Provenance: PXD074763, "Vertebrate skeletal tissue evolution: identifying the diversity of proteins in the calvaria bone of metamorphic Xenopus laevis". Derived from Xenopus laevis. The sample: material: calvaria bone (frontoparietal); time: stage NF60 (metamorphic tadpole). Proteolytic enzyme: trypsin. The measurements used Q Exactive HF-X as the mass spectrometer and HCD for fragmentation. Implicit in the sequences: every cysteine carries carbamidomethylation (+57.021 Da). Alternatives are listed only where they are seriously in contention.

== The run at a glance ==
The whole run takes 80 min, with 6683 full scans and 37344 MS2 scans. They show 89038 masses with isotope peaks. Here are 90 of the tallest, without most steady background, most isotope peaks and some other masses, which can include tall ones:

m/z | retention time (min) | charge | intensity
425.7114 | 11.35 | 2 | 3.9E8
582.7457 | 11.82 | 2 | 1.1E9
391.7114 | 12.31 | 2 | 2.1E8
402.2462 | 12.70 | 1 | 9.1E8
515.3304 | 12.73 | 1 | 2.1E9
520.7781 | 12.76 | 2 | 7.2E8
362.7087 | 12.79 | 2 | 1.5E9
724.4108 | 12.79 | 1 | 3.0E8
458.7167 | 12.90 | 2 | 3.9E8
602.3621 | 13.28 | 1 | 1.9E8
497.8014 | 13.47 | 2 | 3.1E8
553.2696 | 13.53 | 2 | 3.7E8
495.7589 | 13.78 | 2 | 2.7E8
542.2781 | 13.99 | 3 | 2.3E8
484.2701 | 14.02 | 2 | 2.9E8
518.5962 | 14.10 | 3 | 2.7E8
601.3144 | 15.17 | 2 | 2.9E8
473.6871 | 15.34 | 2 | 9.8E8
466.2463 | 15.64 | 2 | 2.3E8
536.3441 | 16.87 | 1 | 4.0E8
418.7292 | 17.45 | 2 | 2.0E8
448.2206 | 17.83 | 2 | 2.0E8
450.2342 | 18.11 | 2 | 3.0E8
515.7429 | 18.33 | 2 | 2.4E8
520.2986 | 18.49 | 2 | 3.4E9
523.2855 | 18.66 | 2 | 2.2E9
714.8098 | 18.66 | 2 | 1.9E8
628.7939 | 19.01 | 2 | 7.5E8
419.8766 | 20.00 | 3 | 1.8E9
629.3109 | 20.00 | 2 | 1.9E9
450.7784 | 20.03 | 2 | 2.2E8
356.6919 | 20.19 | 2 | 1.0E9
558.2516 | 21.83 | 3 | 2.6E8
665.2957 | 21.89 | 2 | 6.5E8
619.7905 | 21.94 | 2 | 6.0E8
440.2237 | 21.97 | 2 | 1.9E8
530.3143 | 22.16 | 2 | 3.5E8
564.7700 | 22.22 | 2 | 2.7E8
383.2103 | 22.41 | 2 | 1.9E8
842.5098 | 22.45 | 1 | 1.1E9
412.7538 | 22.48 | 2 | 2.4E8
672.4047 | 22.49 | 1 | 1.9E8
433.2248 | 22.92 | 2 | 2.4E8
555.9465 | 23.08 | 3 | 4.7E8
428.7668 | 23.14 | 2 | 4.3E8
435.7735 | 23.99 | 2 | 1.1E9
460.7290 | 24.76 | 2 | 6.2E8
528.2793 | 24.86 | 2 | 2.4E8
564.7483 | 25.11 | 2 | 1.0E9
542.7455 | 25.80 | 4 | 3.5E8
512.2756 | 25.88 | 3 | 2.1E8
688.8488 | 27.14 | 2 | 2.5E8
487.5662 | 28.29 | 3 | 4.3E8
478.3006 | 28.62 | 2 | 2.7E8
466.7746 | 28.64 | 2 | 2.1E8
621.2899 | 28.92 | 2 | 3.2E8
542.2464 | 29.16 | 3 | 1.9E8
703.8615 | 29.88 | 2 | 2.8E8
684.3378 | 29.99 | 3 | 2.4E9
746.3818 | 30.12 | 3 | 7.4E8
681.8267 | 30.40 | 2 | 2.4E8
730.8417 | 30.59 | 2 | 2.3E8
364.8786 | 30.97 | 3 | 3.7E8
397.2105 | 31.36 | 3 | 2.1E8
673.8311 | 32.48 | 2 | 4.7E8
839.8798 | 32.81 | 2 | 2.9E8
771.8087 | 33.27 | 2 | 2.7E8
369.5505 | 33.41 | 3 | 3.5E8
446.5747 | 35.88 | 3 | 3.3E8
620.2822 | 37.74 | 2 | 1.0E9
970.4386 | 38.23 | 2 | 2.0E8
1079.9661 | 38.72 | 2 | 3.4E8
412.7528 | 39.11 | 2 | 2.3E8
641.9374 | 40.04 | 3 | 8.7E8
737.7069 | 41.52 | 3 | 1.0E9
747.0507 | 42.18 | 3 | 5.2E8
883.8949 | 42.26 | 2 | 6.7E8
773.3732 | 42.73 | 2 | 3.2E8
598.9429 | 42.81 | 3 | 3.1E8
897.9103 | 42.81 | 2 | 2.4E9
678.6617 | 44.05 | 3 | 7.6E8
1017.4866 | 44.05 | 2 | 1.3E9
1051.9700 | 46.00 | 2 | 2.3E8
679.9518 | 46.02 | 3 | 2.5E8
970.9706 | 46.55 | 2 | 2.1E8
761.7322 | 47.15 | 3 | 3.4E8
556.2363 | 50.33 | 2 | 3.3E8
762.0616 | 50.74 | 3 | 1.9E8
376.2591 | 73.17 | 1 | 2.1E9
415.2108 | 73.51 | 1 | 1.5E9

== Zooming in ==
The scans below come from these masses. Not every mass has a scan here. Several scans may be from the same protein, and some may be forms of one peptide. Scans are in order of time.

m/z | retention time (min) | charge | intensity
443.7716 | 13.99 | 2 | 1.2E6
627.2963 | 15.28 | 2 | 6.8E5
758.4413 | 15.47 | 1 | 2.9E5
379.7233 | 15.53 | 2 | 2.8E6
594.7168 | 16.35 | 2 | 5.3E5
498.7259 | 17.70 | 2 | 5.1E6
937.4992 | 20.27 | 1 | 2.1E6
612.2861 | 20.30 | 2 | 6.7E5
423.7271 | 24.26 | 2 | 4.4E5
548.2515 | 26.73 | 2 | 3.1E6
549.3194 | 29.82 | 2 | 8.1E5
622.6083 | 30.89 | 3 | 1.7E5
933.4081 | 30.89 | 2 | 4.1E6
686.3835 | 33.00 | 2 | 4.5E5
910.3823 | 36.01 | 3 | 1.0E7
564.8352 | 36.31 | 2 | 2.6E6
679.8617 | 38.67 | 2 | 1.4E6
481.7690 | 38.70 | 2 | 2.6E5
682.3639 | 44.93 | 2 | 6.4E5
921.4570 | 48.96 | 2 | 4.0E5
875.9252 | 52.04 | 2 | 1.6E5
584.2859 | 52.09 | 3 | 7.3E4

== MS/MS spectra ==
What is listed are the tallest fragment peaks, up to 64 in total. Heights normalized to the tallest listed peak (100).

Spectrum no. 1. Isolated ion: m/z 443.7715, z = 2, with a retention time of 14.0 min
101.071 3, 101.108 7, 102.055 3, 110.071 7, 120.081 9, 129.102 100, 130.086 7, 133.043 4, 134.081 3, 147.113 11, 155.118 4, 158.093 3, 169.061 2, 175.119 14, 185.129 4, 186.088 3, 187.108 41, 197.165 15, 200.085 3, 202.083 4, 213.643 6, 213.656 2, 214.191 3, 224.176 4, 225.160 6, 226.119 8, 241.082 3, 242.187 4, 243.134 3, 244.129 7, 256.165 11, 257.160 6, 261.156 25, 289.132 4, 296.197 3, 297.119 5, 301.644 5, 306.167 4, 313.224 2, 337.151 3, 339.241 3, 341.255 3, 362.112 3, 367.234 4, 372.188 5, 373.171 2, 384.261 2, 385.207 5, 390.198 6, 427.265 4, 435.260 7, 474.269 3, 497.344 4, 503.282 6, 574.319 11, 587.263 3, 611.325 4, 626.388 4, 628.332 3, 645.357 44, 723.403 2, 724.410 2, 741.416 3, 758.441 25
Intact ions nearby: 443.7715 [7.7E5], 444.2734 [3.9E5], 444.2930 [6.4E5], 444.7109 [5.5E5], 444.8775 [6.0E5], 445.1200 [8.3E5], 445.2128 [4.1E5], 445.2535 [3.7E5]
Match: KLAALENK [firm]
Explained peaks: y1 147.113; y2 261.156; y3 390.198; y4 503.282; y5 574.319; y6 645.357; y7 758.441; b2 242.187; b3 313.224; b4 384.261; b5 497.344; b6 626.388; y1-H2O 129.102; y1-NH3 130.086; y2-NH3 244.129; y3-H2O 372.188; y3-NH3 373.171; y6-NH3 628.332; y7-NH3 741.416; b2-H2O 224.176; b2-NH3 225.160; b3-NH3 296.197; b4-NH3 367.234; b7-NH3 723.403; a1 101.108; a2 214.191; precursor-NH3++ 435.260; LAA internal 256.165; AALE internal 385.207; imm. E 102.055

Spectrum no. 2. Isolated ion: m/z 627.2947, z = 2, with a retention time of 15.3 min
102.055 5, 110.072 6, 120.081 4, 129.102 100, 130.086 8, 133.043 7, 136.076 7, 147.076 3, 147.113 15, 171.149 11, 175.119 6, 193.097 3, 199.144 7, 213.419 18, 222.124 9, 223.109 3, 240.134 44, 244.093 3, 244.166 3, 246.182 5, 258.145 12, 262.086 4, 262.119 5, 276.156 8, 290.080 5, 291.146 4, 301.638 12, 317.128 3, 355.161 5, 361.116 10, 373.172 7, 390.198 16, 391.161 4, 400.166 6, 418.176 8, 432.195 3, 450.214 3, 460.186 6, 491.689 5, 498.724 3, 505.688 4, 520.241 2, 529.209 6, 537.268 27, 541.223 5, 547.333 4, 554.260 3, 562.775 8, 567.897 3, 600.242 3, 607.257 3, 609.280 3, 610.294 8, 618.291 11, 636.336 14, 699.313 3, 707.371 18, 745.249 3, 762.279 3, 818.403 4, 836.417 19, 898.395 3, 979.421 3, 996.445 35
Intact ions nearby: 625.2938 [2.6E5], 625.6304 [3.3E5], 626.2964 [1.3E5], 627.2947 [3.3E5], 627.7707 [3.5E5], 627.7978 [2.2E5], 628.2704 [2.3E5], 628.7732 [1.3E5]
Match: EKCEAVFNEK [firm]
Explained peaks: y1 147.113; y2 276.156; y3 390.198; y4 537.268; y5 636.336; y6 707.371; y7 836.417; y8 996.445; y8++ 498.724; y9++ 562.775; b2 258.145; b3 418.176; y1-H2O 129.102; y1-NH3 130.086; y3-NH3 373.172; y4-NH3 520.241; y7-H2O 818.403; y8-NH3 979.421; y9-NH3++ 554.260; b2-H2O 240.134; b3-H2O 400.166; b4-H2O 529.209; b5-H2O 600.242; b6-H2O 699.313; a1 102.055; precursor-H2O++ 618.291; NE internal 244.093; CE-CO internal 262.086; FN internal 262.119; CE internal 290.080; CEA internal 361.116; FNE internal 391.161; CEAV internal 460.186; imm. F 120.081; imm. C(cam) 133.043

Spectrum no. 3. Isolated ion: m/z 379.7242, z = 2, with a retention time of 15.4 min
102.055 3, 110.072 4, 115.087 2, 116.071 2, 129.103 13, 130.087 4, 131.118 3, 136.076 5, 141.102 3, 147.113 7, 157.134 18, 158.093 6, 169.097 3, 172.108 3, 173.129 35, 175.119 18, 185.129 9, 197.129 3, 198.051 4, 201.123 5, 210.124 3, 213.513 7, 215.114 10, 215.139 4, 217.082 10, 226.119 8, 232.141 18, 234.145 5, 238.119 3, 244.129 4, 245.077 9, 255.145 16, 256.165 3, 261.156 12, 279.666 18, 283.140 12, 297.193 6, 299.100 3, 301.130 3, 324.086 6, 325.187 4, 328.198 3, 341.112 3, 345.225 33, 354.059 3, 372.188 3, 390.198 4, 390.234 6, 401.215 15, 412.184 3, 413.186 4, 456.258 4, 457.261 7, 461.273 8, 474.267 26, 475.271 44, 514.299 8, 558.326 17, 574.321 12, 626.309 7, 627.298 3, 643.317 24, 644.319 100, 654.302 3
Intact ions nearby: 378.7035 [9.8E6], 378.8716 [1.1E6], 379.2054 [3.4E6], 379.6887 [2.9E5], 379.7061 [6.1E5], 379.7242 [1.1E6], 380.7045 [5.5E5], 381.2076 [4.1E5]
Compared with scan 1, the neutral mass is about 128.09 Da lighter. Recurring here: scan 1's y1, y2, y3 and y5. Moved by the same mass: that scan's b3 to 185.129 (b2 here), b4 to 256.165 (b3 here).
Match: LAALENK [good]
Explained peaks: y1 147.113; y2 261.156; y3 390.198; y5 574.321; b2 185.129; b3 256.165; y1-H2O 129.103; y1-NH3 130.087; y2-NH3 244.129; y3-H2O 372.188; a2 157.134; imm. E 102.055

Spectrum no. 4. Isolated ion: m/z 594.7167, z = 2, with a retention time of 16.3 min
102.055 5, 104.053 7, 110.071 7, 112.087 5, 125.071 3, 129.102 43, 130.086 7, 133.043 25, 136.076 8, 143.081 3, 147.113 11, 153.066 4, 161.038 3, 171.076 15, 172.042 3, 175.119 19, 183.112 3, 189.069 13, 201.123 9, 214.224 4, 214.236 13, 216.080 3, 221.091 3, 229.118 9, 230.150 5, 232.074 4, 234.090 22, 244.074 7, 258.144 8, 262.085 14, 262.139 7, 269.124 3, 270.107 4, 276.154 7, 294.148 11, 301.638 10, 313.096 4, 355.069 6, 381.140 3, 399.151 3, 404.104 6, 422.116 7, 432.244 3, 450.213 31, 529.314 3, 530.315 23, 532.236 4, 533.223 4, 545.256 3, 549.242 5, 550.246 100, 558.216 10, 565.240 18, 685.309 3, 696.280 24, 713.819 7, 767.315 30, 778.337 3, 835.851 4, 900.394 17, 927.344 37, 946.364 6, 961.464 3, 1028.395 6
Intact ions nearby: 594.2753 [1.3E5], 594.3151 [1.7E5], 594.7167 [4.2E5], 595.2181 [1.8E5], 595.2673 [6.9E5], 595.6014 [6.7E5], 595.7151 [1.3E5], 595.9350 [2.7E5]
Match: CTCAMDGSMR [firm]
Explained peaks: y1 175.119; y4 450.213; y5 565.240; y6 696.280; y7 767.315; y8 927.344; y9 1028.395; b2 262.085; b3 422.116; b2-H2O 244.074; b3-H2O 404.104; a1 133.043; a2 234.090; imm. M 104.053; imm. R-NH3 112.087

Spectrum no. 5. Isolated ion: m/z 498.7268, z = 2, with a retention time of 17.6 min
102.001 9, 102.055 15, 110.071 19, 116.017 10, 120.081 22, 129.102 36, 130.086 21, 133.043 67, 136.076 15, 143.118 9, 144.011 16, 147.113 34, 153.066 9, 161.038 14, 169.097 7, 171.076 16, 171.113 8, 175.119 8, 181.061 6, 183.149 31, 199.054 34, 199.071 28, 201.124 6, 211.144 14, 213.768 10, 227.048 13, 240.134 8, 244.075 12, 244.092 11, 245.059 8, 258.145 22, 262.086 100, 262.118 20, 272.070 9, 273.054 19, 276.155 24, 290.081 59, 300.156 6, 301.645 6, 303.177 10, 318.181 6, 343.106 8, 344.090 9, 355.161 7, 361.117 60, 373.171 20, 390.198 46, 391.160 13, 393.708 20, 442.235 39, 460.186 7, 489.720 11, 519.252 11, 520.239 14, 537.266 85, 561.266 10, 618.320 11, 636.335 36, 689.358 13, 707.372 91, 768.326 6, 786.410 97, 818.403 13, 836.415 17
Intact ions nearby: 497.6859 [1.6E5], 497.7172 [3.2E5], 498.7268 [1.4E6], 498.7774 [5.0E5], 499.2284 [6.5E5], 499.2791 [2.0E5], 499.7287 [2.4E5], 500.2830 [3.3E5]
Compared with scan 2, this peptide measures about 257.14 Da lighter. Recurring here: scan 2's y1, y2, y3, y4, y5, y6 and y7.
Match: CEAVFNEK [firm]
Explained peaks: y1 147.113; y2 276.155; y3 390.198; y4 537.266; y5 636.335; y6 707.372; y7 836.415; b2 290.081; b3 361.117; b4 460.186; y1-H2O 129.102; y1-NH3 130.086; y2-H2O 258.145; y3-NH3 373.171; y4-H2O 519.252; y4-NH3 520.239; y5-H2O 618.320; y6-H2O 689.358; y7-H2O 818.403; b2-H2O 272.070; b3-H2O 343.106; a1 133.043; a2 262.086; precursor-H2O++ 489.720; AV-CO internal 143.118; AV internal 171.113; NE internal 244.092; FN internal 262.118; EAV internal 300.156; AVF internal 318.181; FNE internal 391.160; imm. E 102.055; imm. F 120.081

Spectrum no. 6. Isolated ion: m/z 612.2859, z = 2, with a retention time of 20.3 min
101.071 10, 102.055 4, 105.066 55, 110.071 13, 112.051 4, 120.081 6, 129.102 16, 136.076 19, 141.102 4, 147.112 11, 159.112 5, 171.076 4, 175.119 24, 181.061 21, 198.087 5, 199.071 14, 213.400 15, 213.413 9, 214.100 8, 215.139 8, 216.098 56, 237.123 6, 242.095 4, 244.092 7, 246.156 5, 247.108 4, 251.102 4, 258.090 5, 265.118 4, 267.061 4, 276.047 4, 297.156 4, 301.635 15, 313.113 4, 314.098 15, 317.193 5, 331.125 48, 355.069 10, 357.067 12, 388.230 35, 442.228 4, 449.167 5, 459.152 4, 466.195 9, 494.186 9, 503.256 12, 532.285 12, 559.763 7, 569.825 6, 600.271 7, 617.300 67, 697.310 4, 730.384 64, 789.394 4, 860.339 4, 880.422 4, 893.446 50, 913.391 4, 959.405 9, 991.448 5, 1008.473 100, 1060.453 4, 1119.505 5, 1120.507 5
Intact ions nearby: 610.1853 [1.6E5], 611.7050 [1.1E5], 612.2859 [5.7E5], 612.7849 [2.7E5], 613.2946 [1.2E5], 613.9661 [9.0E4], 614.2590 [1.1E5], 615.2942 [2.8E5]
Match: SQDYINDAAAR [firm]
Explained peaks: y1 175.119; y2 246.156; y3 317.193; y4 388.230; y5 503.256; y6 617.300; y7 730.384; y8 893.446; y9 1008.473; b2 216.098; b3 331.125; b4 494.186; y6-NH3 600.271; y9-NH3 991.448; y10-NH3 1119.505; y10-H2O++ 559.763; b2-H2O 198.087; b2-NH3 199.071; b3-H2O 313.113; b3-NH3 314.098; a4 466.195; QD internal 244.092; imm. Q 101.071; imm. Y 136.076; y10-NH3 iso1 1120.507

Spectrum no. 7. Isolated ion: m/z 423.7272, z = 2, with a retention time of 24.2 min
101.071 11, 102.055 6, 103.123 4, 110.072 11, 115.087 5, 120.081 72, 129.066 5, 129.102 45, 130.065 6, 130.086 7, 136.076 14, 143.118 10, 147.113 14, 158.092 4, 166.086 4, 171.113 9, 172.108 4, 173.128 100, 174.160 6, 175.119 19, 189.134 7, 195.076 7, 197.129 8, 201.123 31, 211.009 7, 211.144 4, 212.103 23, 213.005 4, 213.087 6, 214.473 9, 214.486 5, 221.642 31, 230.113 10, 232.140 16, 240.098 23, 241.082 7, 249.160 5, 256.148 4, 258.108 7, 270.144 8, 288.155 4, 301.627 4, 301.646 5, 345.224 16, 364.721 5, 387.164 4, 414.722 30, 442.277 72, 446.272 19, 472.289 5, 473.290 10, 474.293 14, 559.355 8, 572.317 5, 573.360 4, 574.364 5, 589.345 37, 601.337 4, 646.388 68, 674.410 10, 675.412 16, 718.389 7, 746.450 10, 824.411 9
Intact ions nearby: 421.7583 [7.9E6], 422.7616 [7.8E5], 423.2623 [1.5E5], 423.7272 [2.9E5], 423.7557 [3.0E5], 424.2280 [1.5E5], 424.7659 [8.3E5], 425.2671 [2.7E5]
Match: QEFPLGR [firm]
Explained peaks: y1 175.119; y2 232.140; y3 345.224; y4 442.277; y4++ 221.642; y5 589.345; y6 718.389; b2 258.108; y1-NH3 158.092; y5-NH3 572.317; b2-H2O 240.098; b2-NH3 241.082; b3-H2O 387.164; a1 101.071; a2 230.113; precursor-H2O++ 414.722; imm. E 102.055; imm. F 120.081

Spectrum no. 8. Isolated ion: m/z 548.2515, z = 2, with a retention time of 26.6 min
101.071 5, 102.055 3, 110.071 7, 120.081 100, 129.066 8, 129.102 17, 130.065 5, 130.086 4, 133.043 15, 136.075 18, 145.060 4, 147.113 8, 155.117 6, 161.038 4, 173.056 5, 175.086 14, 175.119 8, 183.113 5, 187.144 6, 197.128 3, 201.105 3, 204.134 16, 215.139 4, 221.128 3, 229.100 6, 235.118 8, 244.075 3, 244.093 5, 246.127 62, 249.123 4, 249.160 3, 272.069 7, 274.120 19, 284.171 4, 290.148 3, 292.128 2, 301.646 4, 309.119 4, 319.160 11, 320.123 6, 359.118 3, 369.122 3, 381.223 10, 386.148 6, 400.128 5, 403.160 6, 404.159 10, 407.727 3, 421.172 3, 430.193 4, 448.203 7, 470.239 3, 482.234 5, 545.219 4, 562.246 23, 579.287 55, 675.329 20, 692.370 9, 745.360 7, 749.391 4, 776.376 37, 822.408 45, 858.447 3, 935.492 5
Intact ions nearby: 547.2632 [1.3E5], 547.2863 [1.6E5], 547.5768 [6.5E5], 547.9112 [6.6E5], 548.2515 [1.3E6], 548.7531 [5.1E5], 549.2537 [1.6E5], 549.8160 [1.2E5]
Match: DGFTLNEDGK [firm]
Explained peaks: y1 147.113; y2 204.134; y3 319.160; y4 448.203; y5 562.246; y6 675.329; y7 776.376; b2 173.056; b3 320.123; b4 421.172; y1-H2O 129.102; y1-NH3 130.086; y4-H2O 430.193; y5-NH3 545.219; b4-H2O 403.160; a2 145.060; a3 292.128; NED internal 359.118; imm. E 102.055; imm. F 120.081

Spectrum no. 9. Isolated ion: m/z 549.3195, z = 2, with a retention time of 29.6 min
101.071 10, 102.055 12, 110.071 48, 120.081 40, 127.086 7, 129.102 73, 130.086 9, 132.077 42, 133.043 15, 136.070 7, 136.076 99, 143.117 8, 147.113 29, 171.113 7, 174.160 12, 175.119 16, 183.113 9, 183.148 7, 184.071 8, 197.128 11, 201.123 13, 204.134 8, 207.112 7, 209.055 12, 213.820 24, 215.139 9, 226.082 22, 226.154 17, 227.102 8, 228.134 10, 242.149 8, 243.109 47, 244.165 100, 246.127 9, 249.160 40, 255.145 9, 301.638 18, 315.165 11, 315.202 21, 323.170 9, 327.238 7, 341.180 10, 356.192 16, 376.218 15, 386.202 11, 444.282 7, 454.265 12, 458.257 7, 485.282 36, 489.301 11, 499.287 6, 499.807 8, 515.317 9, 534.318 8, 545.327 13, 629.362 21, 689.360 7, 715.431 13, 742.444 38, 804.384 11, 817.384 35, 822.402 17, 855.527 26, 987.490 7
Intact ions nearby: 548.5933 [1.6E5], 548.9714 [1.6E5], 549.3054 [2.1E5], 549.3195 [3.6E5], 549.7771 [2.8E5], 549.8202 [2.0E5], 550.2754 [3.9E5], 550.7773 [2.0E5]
Match: NQILNSLAPK [firm]
Explained peaks: y1 147.113; y2 244.165; y3 315.202; y5 515.317; y6 629.362; y7 742.444; y8 855.527; b2 243.109; b3 356.192; y1-H2O 129.102; y1-NH3 130.086; y2-H2O 226.154; y5-H2O++ 249.160; b2-NH3 226.082; LNS internal 315.165; NSLA internal 386.202; imm. Q 101.071

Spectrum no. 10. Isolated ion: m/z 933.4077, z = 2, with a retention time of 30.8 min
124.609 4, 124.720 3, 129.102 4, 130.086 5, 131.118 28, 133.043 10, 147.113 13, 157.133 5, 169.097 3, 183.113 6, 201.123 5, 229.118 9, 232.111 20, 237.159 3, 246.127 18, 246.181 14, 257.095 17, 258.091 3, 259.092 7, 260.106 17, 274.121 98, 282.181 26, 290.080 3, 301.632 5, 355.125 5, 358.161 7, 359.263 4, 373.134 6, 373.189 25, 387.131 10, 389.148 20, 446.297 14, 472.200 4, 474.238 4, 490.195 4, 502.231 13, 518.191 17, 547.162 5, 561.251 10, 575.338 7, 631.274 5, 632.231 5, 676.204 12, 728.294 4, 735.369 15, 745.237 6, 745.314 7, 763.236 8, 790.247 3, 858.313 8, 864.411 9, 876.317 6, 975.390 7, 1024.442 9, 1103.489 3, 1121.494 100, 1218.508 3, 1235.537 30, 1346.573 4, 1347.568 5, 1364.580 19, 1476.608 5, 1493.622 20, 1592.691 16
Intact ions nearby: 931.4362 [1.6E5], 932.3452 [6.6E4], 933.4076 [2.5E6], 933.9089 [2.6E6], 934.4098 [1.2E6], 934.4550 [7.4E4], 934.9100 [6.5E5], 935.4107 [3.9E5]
Match: ICVEENPCECESIVK [firm]
Explained peaks: y1 147.113; y2 246.181; y3 359.263; y4 446.297; y5 575.338; y6 735.369; y7 864.411; y8 1024.442; y9 1121.494; y9++ 561.251; y10 1235.537; y11 1364.580; y12 1493.622; y13 1592.691; b2 274.121; b3 373.189; b4 502.231; b5 631.274; b6 745.314; y1-H2O 129.102; y1-NH3 130.086; y9-H2O 1103.489; y10-NH3 1218.508; y11-H2O 1346.573; y12-NH3 1476.608; b6-NH3 728.294; a2 246.127; a4 474.238; SI-H2O internal 183.113; SI internal 201.123; VE internal 229.118; CV-CO internal 232.111; PC internal 258.091; EE internal 259.092; CV internal 260.106; CE internal 290.080; EEN-H2O internal 355.125; VEE internal 358.161; EEN internal 373.134; PCE internal 387.131; CVE internal 389.148; VEEN internal 472.200; CESI internal 490.195; CVEE internal 518.191; PCEC internal 547.162; PCECE internal 676.204; PCECES internal 763.236; imm. C(cam) 133.043; y11-H2O iso1 1347.568

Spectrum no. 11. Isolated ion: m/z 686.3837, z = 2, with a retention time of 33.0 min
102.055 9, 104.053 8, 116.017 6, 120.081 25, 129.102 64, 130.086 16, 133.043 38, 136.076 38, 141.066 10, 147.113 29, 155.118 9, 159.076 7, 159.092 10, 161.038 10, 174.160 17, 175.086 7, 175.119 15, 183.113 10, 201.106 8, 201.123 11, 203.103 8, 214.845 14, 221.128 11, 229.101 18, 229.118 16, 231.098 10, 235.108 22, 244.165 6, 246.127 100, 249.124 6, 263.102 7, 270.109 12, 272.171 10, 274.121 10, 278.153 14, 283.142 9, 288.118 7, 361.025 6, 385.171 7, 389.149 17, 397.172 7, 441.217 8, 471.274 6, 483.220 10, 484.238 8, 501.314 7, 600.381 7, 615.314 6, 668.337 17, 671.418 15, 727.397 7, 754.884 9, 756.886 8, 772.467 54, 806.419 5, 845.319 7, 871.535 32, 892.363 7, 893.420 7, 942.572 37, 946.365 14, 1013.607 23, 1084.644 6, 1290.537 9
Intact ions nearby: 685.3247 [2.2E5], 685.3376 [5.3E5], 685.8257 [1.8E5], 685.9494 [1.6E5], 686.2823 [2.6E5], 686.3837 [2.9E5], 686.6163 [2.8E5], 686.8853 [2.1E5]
Match: GTEAAAVTAVNVIR [firm]
Explained peaks: y1 175.119; y4 501.314; y5 600.381; y6 671.418; y7 772.467; y8 871.535; y9 942.572; y10 1013.607; y11 1084.644; b2 159.076; b3 288.118; b2-H2O 141.066; b3-H2O 270.109; b6-H2O 483.220; imm. E 102.055

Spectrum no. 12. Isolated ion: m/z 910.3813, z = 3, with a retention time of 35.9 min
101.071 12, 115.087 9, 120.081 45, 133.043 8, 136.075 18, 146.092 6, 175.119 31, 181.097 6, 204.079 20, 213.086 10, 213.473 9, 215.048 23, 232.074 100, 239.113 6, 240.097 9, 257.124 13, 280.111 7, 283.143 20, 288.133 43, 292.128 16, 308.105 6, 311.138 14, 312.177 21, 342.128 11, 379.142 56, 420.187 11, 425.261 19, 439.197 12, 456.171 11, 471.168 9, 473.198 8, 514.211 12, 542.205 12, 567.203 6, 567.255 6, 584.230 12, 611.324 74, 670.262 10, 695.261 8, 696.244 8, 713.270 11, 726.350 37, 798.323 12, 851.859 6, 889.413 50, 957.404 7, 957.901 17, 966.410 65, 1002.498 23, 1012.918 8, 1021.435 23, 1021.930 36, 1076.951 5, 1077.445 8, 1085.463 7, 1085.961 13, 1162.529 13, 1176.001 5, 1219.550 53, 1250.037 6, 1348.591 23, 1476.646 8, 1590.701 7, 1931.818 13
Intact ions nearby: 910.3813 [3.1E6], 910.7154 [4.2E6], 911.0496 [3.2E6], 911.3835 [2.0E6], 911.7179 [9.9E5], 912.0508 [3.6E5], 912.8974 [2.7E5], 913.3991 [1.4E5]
Match: ACFYQQPDENQEGCLYDGELHR [firm]
Explained peaks: y1 175.119; y2 312.177; y3 425.261; y5 611.324; y6 726.350; y7 889.413; y8 1002.498; y9 1162.529; y10 1219.550; y11 1348.591; y12 1476.646; y13 1590.701; y16 1931.818; y16++ 966.410; y19++ 1176.001; b2 232.074; b3 379.142; b4 542.205; b5 670.262; b6 798.323; y14-NH3++ 851.859; y16-H2O++ 957.404; y16-NH3++ 957.901; y17-H2O++ 1021.435; y17-NH3++ 1021.930; y18-H2O++ 1085.463; y18-NH3++ 1085.961; a2 204.079; a4 514.211; PD internal 213.086; QQ internal 257.124; CF-CO internal 280.111; FY-CO internal 283.143; YQ internal 292.128; CF internal 308.105; FY internal 311.138; PDE internal 342.128; YQQ internal 420.187; FYQ internal 439.197; PDEN internal 456.171; CFY internal 471.168; FYQQ internal 567.255; PDENQ internal 584.230; PDENQE internal 713.270; imm. Q 101.071; imm. F 120.081; imm. C(cam) 133.043; imm. Y 136.075

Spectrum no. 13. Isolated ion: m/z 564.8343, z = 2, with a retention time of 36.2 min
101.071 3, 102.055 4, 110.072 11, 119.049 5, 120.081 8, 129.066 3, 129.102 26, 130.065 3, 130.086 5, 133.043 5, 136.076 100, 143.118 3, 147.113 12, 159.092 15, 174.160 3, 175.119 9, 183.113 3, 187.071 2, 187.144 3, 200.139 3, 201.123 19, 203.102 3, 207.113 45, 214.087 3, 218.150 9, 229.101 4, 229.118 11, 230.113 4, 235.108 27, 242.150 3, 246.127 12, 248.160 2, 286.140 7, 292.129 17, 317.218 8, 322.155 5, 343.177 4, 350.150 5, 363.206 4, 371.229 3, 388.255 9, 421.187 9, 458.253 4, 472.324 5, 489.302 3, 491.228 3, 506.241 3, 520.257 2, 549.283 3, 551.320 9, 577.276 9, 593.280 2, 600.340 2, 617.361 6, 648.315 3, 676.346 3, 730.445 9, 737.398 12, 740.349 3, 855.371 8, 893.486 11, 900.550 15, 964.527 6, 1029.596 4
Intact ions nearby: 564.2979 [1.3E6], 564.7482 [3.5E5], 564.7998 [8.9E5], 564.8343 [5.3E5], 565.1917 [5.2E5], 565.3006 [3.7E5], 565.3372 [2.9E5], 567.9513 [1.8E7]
Match: VEGLIQQLTK [firm]
Explained peaks: y1 147.113; y2 248.160; y4 489.302; y5 617.361; y6 730.445; y8 900.550; y9 1029.596; b2 229.118; b3 286.140; y1-H2O 129.102; y1-NH3 130.086; y5-NH3 600.340; a2 201.123; imm. Q 101.071; imm. E 102.055
Probably mixed in: YAGVWYAVAK, 2+, precursor 564.30. Ions: y2 218.150; b2 235.108; b3 292.129; y3 317.218; y4 388.255; y5 551.320; b5 577.276; y6 737.398; y8 893.486; y9 964.527

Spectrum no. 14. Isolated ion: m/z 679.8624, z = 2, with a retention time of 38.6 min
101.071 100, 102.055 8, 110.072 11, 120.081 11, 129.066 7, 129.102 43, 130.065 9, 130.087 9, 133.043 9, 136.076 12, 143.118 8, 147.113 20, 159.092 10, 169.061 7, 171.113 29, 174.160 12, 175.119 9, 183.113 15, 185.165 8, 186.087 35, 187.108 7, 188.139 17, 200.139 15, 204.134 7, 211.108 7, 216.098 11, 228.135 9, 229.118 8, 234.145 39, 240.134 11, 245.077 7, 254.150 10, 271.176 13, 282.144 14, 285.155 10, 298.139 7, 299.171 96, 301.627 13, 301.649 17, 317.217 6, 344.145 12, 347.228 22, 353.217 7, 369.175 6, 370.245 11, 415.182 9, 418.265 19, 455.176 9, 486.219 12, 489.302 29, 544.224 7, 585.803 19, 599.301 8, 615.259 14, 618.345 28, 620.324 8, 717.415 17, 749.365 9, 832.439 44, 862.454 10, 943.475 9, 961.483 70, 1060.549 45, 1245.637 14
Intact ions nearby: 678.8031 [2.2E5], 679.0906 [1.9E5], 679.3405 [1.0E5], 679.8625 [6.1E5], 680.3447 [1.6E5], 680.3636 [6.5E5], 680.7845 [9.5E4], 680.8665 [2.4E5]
Match: LGQVEDVEAALSK [firm]
Explained peaks: y1 147.113; y2 234.145; y3 347.228; y4 418.265; y5 489.302; y6 618.345; y7 717.415; y8 832.439; y9 961.483; y10 1060.549; y12 1245.637; b2 171.113; b3 299.171; y1-H2O 129.102; y1-NH3 130.087; y9-H2O 943.475; y11-H2O++ 585.803; b3-NH3 282.144; a2 143.118; a3 271.176; GQ internal 186.087; QV-CO internal 200.139; VE-H2O internal 211.108; QV internal 228.135; VE internal 229.118; ED internal 245.077; GQV internal 285.155; VED internal 344.145; DVEA internal 415.182; imm. Q 101.071; imm. E 102.055

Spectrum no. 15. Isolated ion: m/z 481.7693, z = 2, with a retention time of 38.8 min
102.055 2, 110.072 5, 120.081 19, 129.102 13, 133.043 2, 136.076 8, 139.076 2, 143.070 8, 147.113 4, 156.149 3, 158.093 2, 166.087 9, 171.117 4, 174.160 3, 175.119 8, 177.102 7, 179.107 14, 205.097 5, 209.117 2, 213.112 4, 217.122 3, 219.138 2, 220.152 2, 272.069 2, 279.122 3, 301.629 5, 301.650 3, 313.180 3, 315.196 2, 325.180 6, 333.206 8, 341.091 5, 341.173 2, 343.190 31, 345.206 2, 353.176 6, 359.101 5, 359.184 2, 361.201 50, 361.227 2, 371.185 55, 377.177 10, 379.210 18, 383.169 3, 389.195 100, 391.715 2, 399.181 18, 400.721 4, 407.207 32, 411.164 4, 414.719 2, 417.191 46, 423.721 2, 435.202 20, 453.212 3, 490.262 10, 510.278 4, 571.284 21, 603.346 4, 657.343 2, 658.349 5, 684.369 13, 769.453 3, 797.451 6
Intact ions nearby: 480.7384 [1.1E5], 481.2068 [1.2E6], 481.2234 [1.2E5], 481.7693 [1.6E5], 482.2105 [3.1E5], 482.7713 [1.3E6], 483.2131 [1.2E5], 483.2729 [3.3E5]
Match: TRPTDILF [speculative]
Explained peaks: y1 166.087; b5 571.284; b6 684.369; b7 797.451; a7 769.453; imm. F 120.081

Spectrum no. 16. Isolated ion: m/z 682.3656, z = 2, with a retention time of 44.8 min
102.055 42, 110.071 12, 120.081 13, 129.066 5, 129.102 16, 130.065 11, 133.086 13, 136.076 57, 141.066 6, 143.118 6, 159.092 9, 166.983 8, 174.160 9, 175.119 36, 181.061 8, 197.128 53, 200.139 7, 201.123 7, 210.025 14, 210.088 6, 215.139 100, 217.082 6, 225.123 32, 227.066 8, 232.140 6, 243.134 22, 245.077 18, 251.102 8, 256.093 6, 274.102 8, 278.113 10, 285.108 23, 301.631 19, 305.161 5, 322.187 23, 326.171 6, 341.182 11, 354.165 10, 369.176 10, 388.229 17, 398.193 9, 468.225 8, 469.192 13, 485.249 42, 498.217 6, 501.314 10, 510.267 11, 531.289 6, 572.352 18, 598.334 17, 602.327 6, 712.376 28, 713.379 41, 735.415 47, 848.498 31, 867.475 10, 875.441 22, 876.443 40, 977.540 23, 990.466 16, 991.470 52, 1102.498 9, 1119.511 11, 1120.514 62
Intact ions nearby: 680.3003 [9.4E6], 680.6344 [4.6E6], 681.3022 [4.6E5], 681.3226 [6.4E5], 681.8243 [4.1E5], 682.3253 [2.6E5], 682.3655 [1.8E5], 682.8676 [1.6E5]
Match: ESGLEIYAIGVGR [firm]
Explained peaks: y1 175.119; y2 232.140; y4 388.229; y5 501.314; y6 572.352; y7 735.415; y8 848.498; y9 977.540; b2 217.082; b3 274.102; b3-H2O 256.093; b4-H2O 369.176; b5-H2O 498.217; a1 102.055; imm. Y 136.076

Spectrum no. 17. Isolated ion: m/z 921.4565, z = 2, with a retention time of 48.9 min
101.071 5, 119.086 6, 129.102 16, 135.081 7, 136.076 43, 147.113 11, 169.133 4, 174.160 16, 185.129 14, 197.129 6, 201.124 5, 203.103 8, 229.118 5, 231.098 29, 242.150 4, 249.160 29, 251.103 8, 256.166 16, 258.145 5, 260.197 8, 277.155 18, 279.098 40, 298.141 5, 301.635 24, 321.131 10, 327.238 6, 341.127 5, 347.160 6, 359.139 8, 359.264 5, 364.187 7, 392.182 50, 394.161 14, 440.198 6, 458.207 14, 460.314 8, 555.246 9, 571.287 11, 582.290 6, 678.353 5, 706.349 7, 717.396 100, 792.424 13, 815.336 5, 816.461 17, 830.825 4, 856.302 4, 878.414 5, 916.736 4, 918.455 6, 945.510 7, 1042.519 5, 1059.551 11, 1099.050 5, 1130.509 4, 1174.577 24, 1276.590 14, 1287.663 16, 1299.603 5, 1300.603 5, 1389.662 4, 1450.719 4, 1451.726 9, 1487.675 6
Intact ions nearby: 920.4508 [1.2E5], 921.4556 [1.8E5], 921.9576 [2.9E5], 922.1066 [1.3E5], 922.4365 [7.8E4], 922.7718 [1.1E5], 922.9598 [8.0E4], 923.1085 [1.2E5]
Match: YDIYLDNEVPCTVLK [firm]
Explained peaks: y1 147.113; y2 260.197; y3 359.264; y4 460.314; y6 717.396; y7 816.461; y8 945.510; y9 1059.551; y10 1174.577; y11 1287.663; y12 1450.719; b2 279.098; b3 392.182; b4 555.246; y1-H2O 129.102; y9-NH3 1042.519; a2 251.103; a3 364.187; VP-CO internal 169.133; VP internal 197.129; TV internal 201.124; DI internal 229.118; IY-CO internal 249.160; IY internal 277.155; PCT-H2O internal 341.127; PCT internal 359.139; VPCT internal 458.207; PCTVL internal 571.287; imm. Y 136.076

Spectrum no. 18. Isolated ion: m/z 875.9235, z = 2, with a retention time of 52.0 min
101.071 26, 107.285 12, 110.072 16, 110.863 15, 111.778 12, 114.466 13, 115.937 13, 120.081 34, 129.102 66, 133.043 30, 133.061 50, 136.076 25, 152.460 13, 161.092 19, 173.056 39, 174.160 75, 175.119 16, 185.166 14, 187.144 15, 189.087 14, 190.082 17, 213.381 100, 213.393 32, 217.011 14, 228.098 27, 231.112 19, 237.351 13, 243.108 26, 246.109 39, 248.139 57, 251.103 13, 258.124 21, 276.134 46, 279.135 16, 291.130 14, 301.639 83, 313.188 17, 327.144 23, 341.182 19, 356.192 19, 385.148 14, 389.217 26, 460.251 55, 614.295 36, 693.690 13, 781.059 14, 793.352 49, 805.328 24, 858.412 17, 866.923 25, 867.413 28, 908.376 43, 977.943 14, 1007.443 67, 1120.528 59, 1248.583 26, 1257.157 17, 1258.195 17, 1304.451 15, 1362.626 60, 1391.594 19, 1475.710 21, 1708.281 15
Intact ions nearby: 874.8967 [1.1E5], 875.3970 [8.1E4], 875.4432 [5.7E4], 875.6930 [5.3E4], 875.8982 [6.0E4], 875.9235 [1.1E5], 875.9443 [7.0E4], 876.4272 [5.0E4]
Match: QFINQIVDSMDVGER [firm]
Explained peaks: y1 175.119; y4 460.251; y7 793.352; y8 908.376; y9 1007.443; y10 1120.528; y11 1248.583; y12 1362.626; y13 1475.710; b2 276.134; b3 389.217; b2-H2O 258.124; b5-NH3 614.295; a1 101.071; a2 248.139; precursor-H2O++ 866.923; precursor-NH3++ 867.413; INQ internal 356.192; imm. F 120.081

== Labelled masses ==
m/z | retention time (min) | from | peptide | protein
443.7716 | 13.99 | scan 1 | KLAALENK | matn1.L
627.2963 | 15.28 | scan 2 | EKCEAVFNEK | Beta-microseminoprotein (A0A8J1L5B3)
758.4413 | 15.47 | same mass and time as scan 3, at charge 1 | LAALENK | matn1.L
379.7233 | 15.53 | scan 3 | LAALENK | matn1.L
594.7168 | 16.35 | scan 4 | CTCAMDGSMR | Beta-microseminoprotein (A0A8J1L5B3)
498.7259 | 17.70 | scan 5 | CEAVFNEK | Beta-microseminoprotein (A0A8J1L5B3)
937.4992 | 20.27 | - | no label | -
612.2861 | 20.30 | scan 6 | SQDYINDAAAR | matn1.L
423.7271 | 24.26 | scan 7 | QEFPLGR | matn1.L
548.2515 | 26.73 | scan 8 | DGFTLNEDGK | matn1.L
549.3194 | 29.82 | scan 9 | NQILNSLAPK | serpina3m.L
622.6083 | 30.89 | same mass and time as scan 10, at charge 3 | ICVEENPCECESIVK | matn1.L
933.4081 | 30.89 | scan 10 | ICVEENPCECESIVK | matn1.L
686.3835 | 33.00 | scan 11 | GTEAAAVTAVNVIR | serpina3m.L
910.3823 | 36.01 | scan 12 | ACFYQQPDENQEGCLYDGELHR | Beta-microseminoprotein (A0A8J1L5B3)
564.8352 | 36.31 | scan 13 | VEGLIQQLTK | a variant or close relative of matn1.L
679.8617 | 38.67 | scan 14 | LGQVEDVEAALSK | serpina3m.L
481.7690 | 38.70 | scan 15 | TRPTDILF (only a guess) | matn1.L, if the peptide is right
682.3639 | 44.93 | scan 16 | ESGLEIYAIGVGR | matn1.L
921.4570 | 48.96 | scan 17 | YDIYLDNEVPCTVLK | serpina3m.L
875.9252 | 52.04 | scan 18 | QFINQIVDSMDVGER | matn1.L
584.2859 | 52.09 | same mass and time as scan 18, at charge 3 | QFINQIVDSMDVGER | matn1.L

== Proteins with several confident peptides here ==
- Scans 1, 3, 6, 7, 8, 10, 13, 16 and 18: 9 peptides of Matrilin-1 (matn1.L, Q7SYT5) or of its close relatives. Scan 15 may belong here too.
- Scans 2, 4, 5 and 12: 4 peptides of Beta-microseminoprotein (LOC108695776, A0A8J1L5B3). These scans cover residues 21-42, 55-64 and 78-87 of its 109 residues.
- Scans 9, 11, 14 and 17: 4 peptides of Serine protease inhibitor A6 (serpina3m.L, A0A1L8F9L2). These scans cover residues 93-102, 246-260, 276-288 and 363-376 of its 413 residues.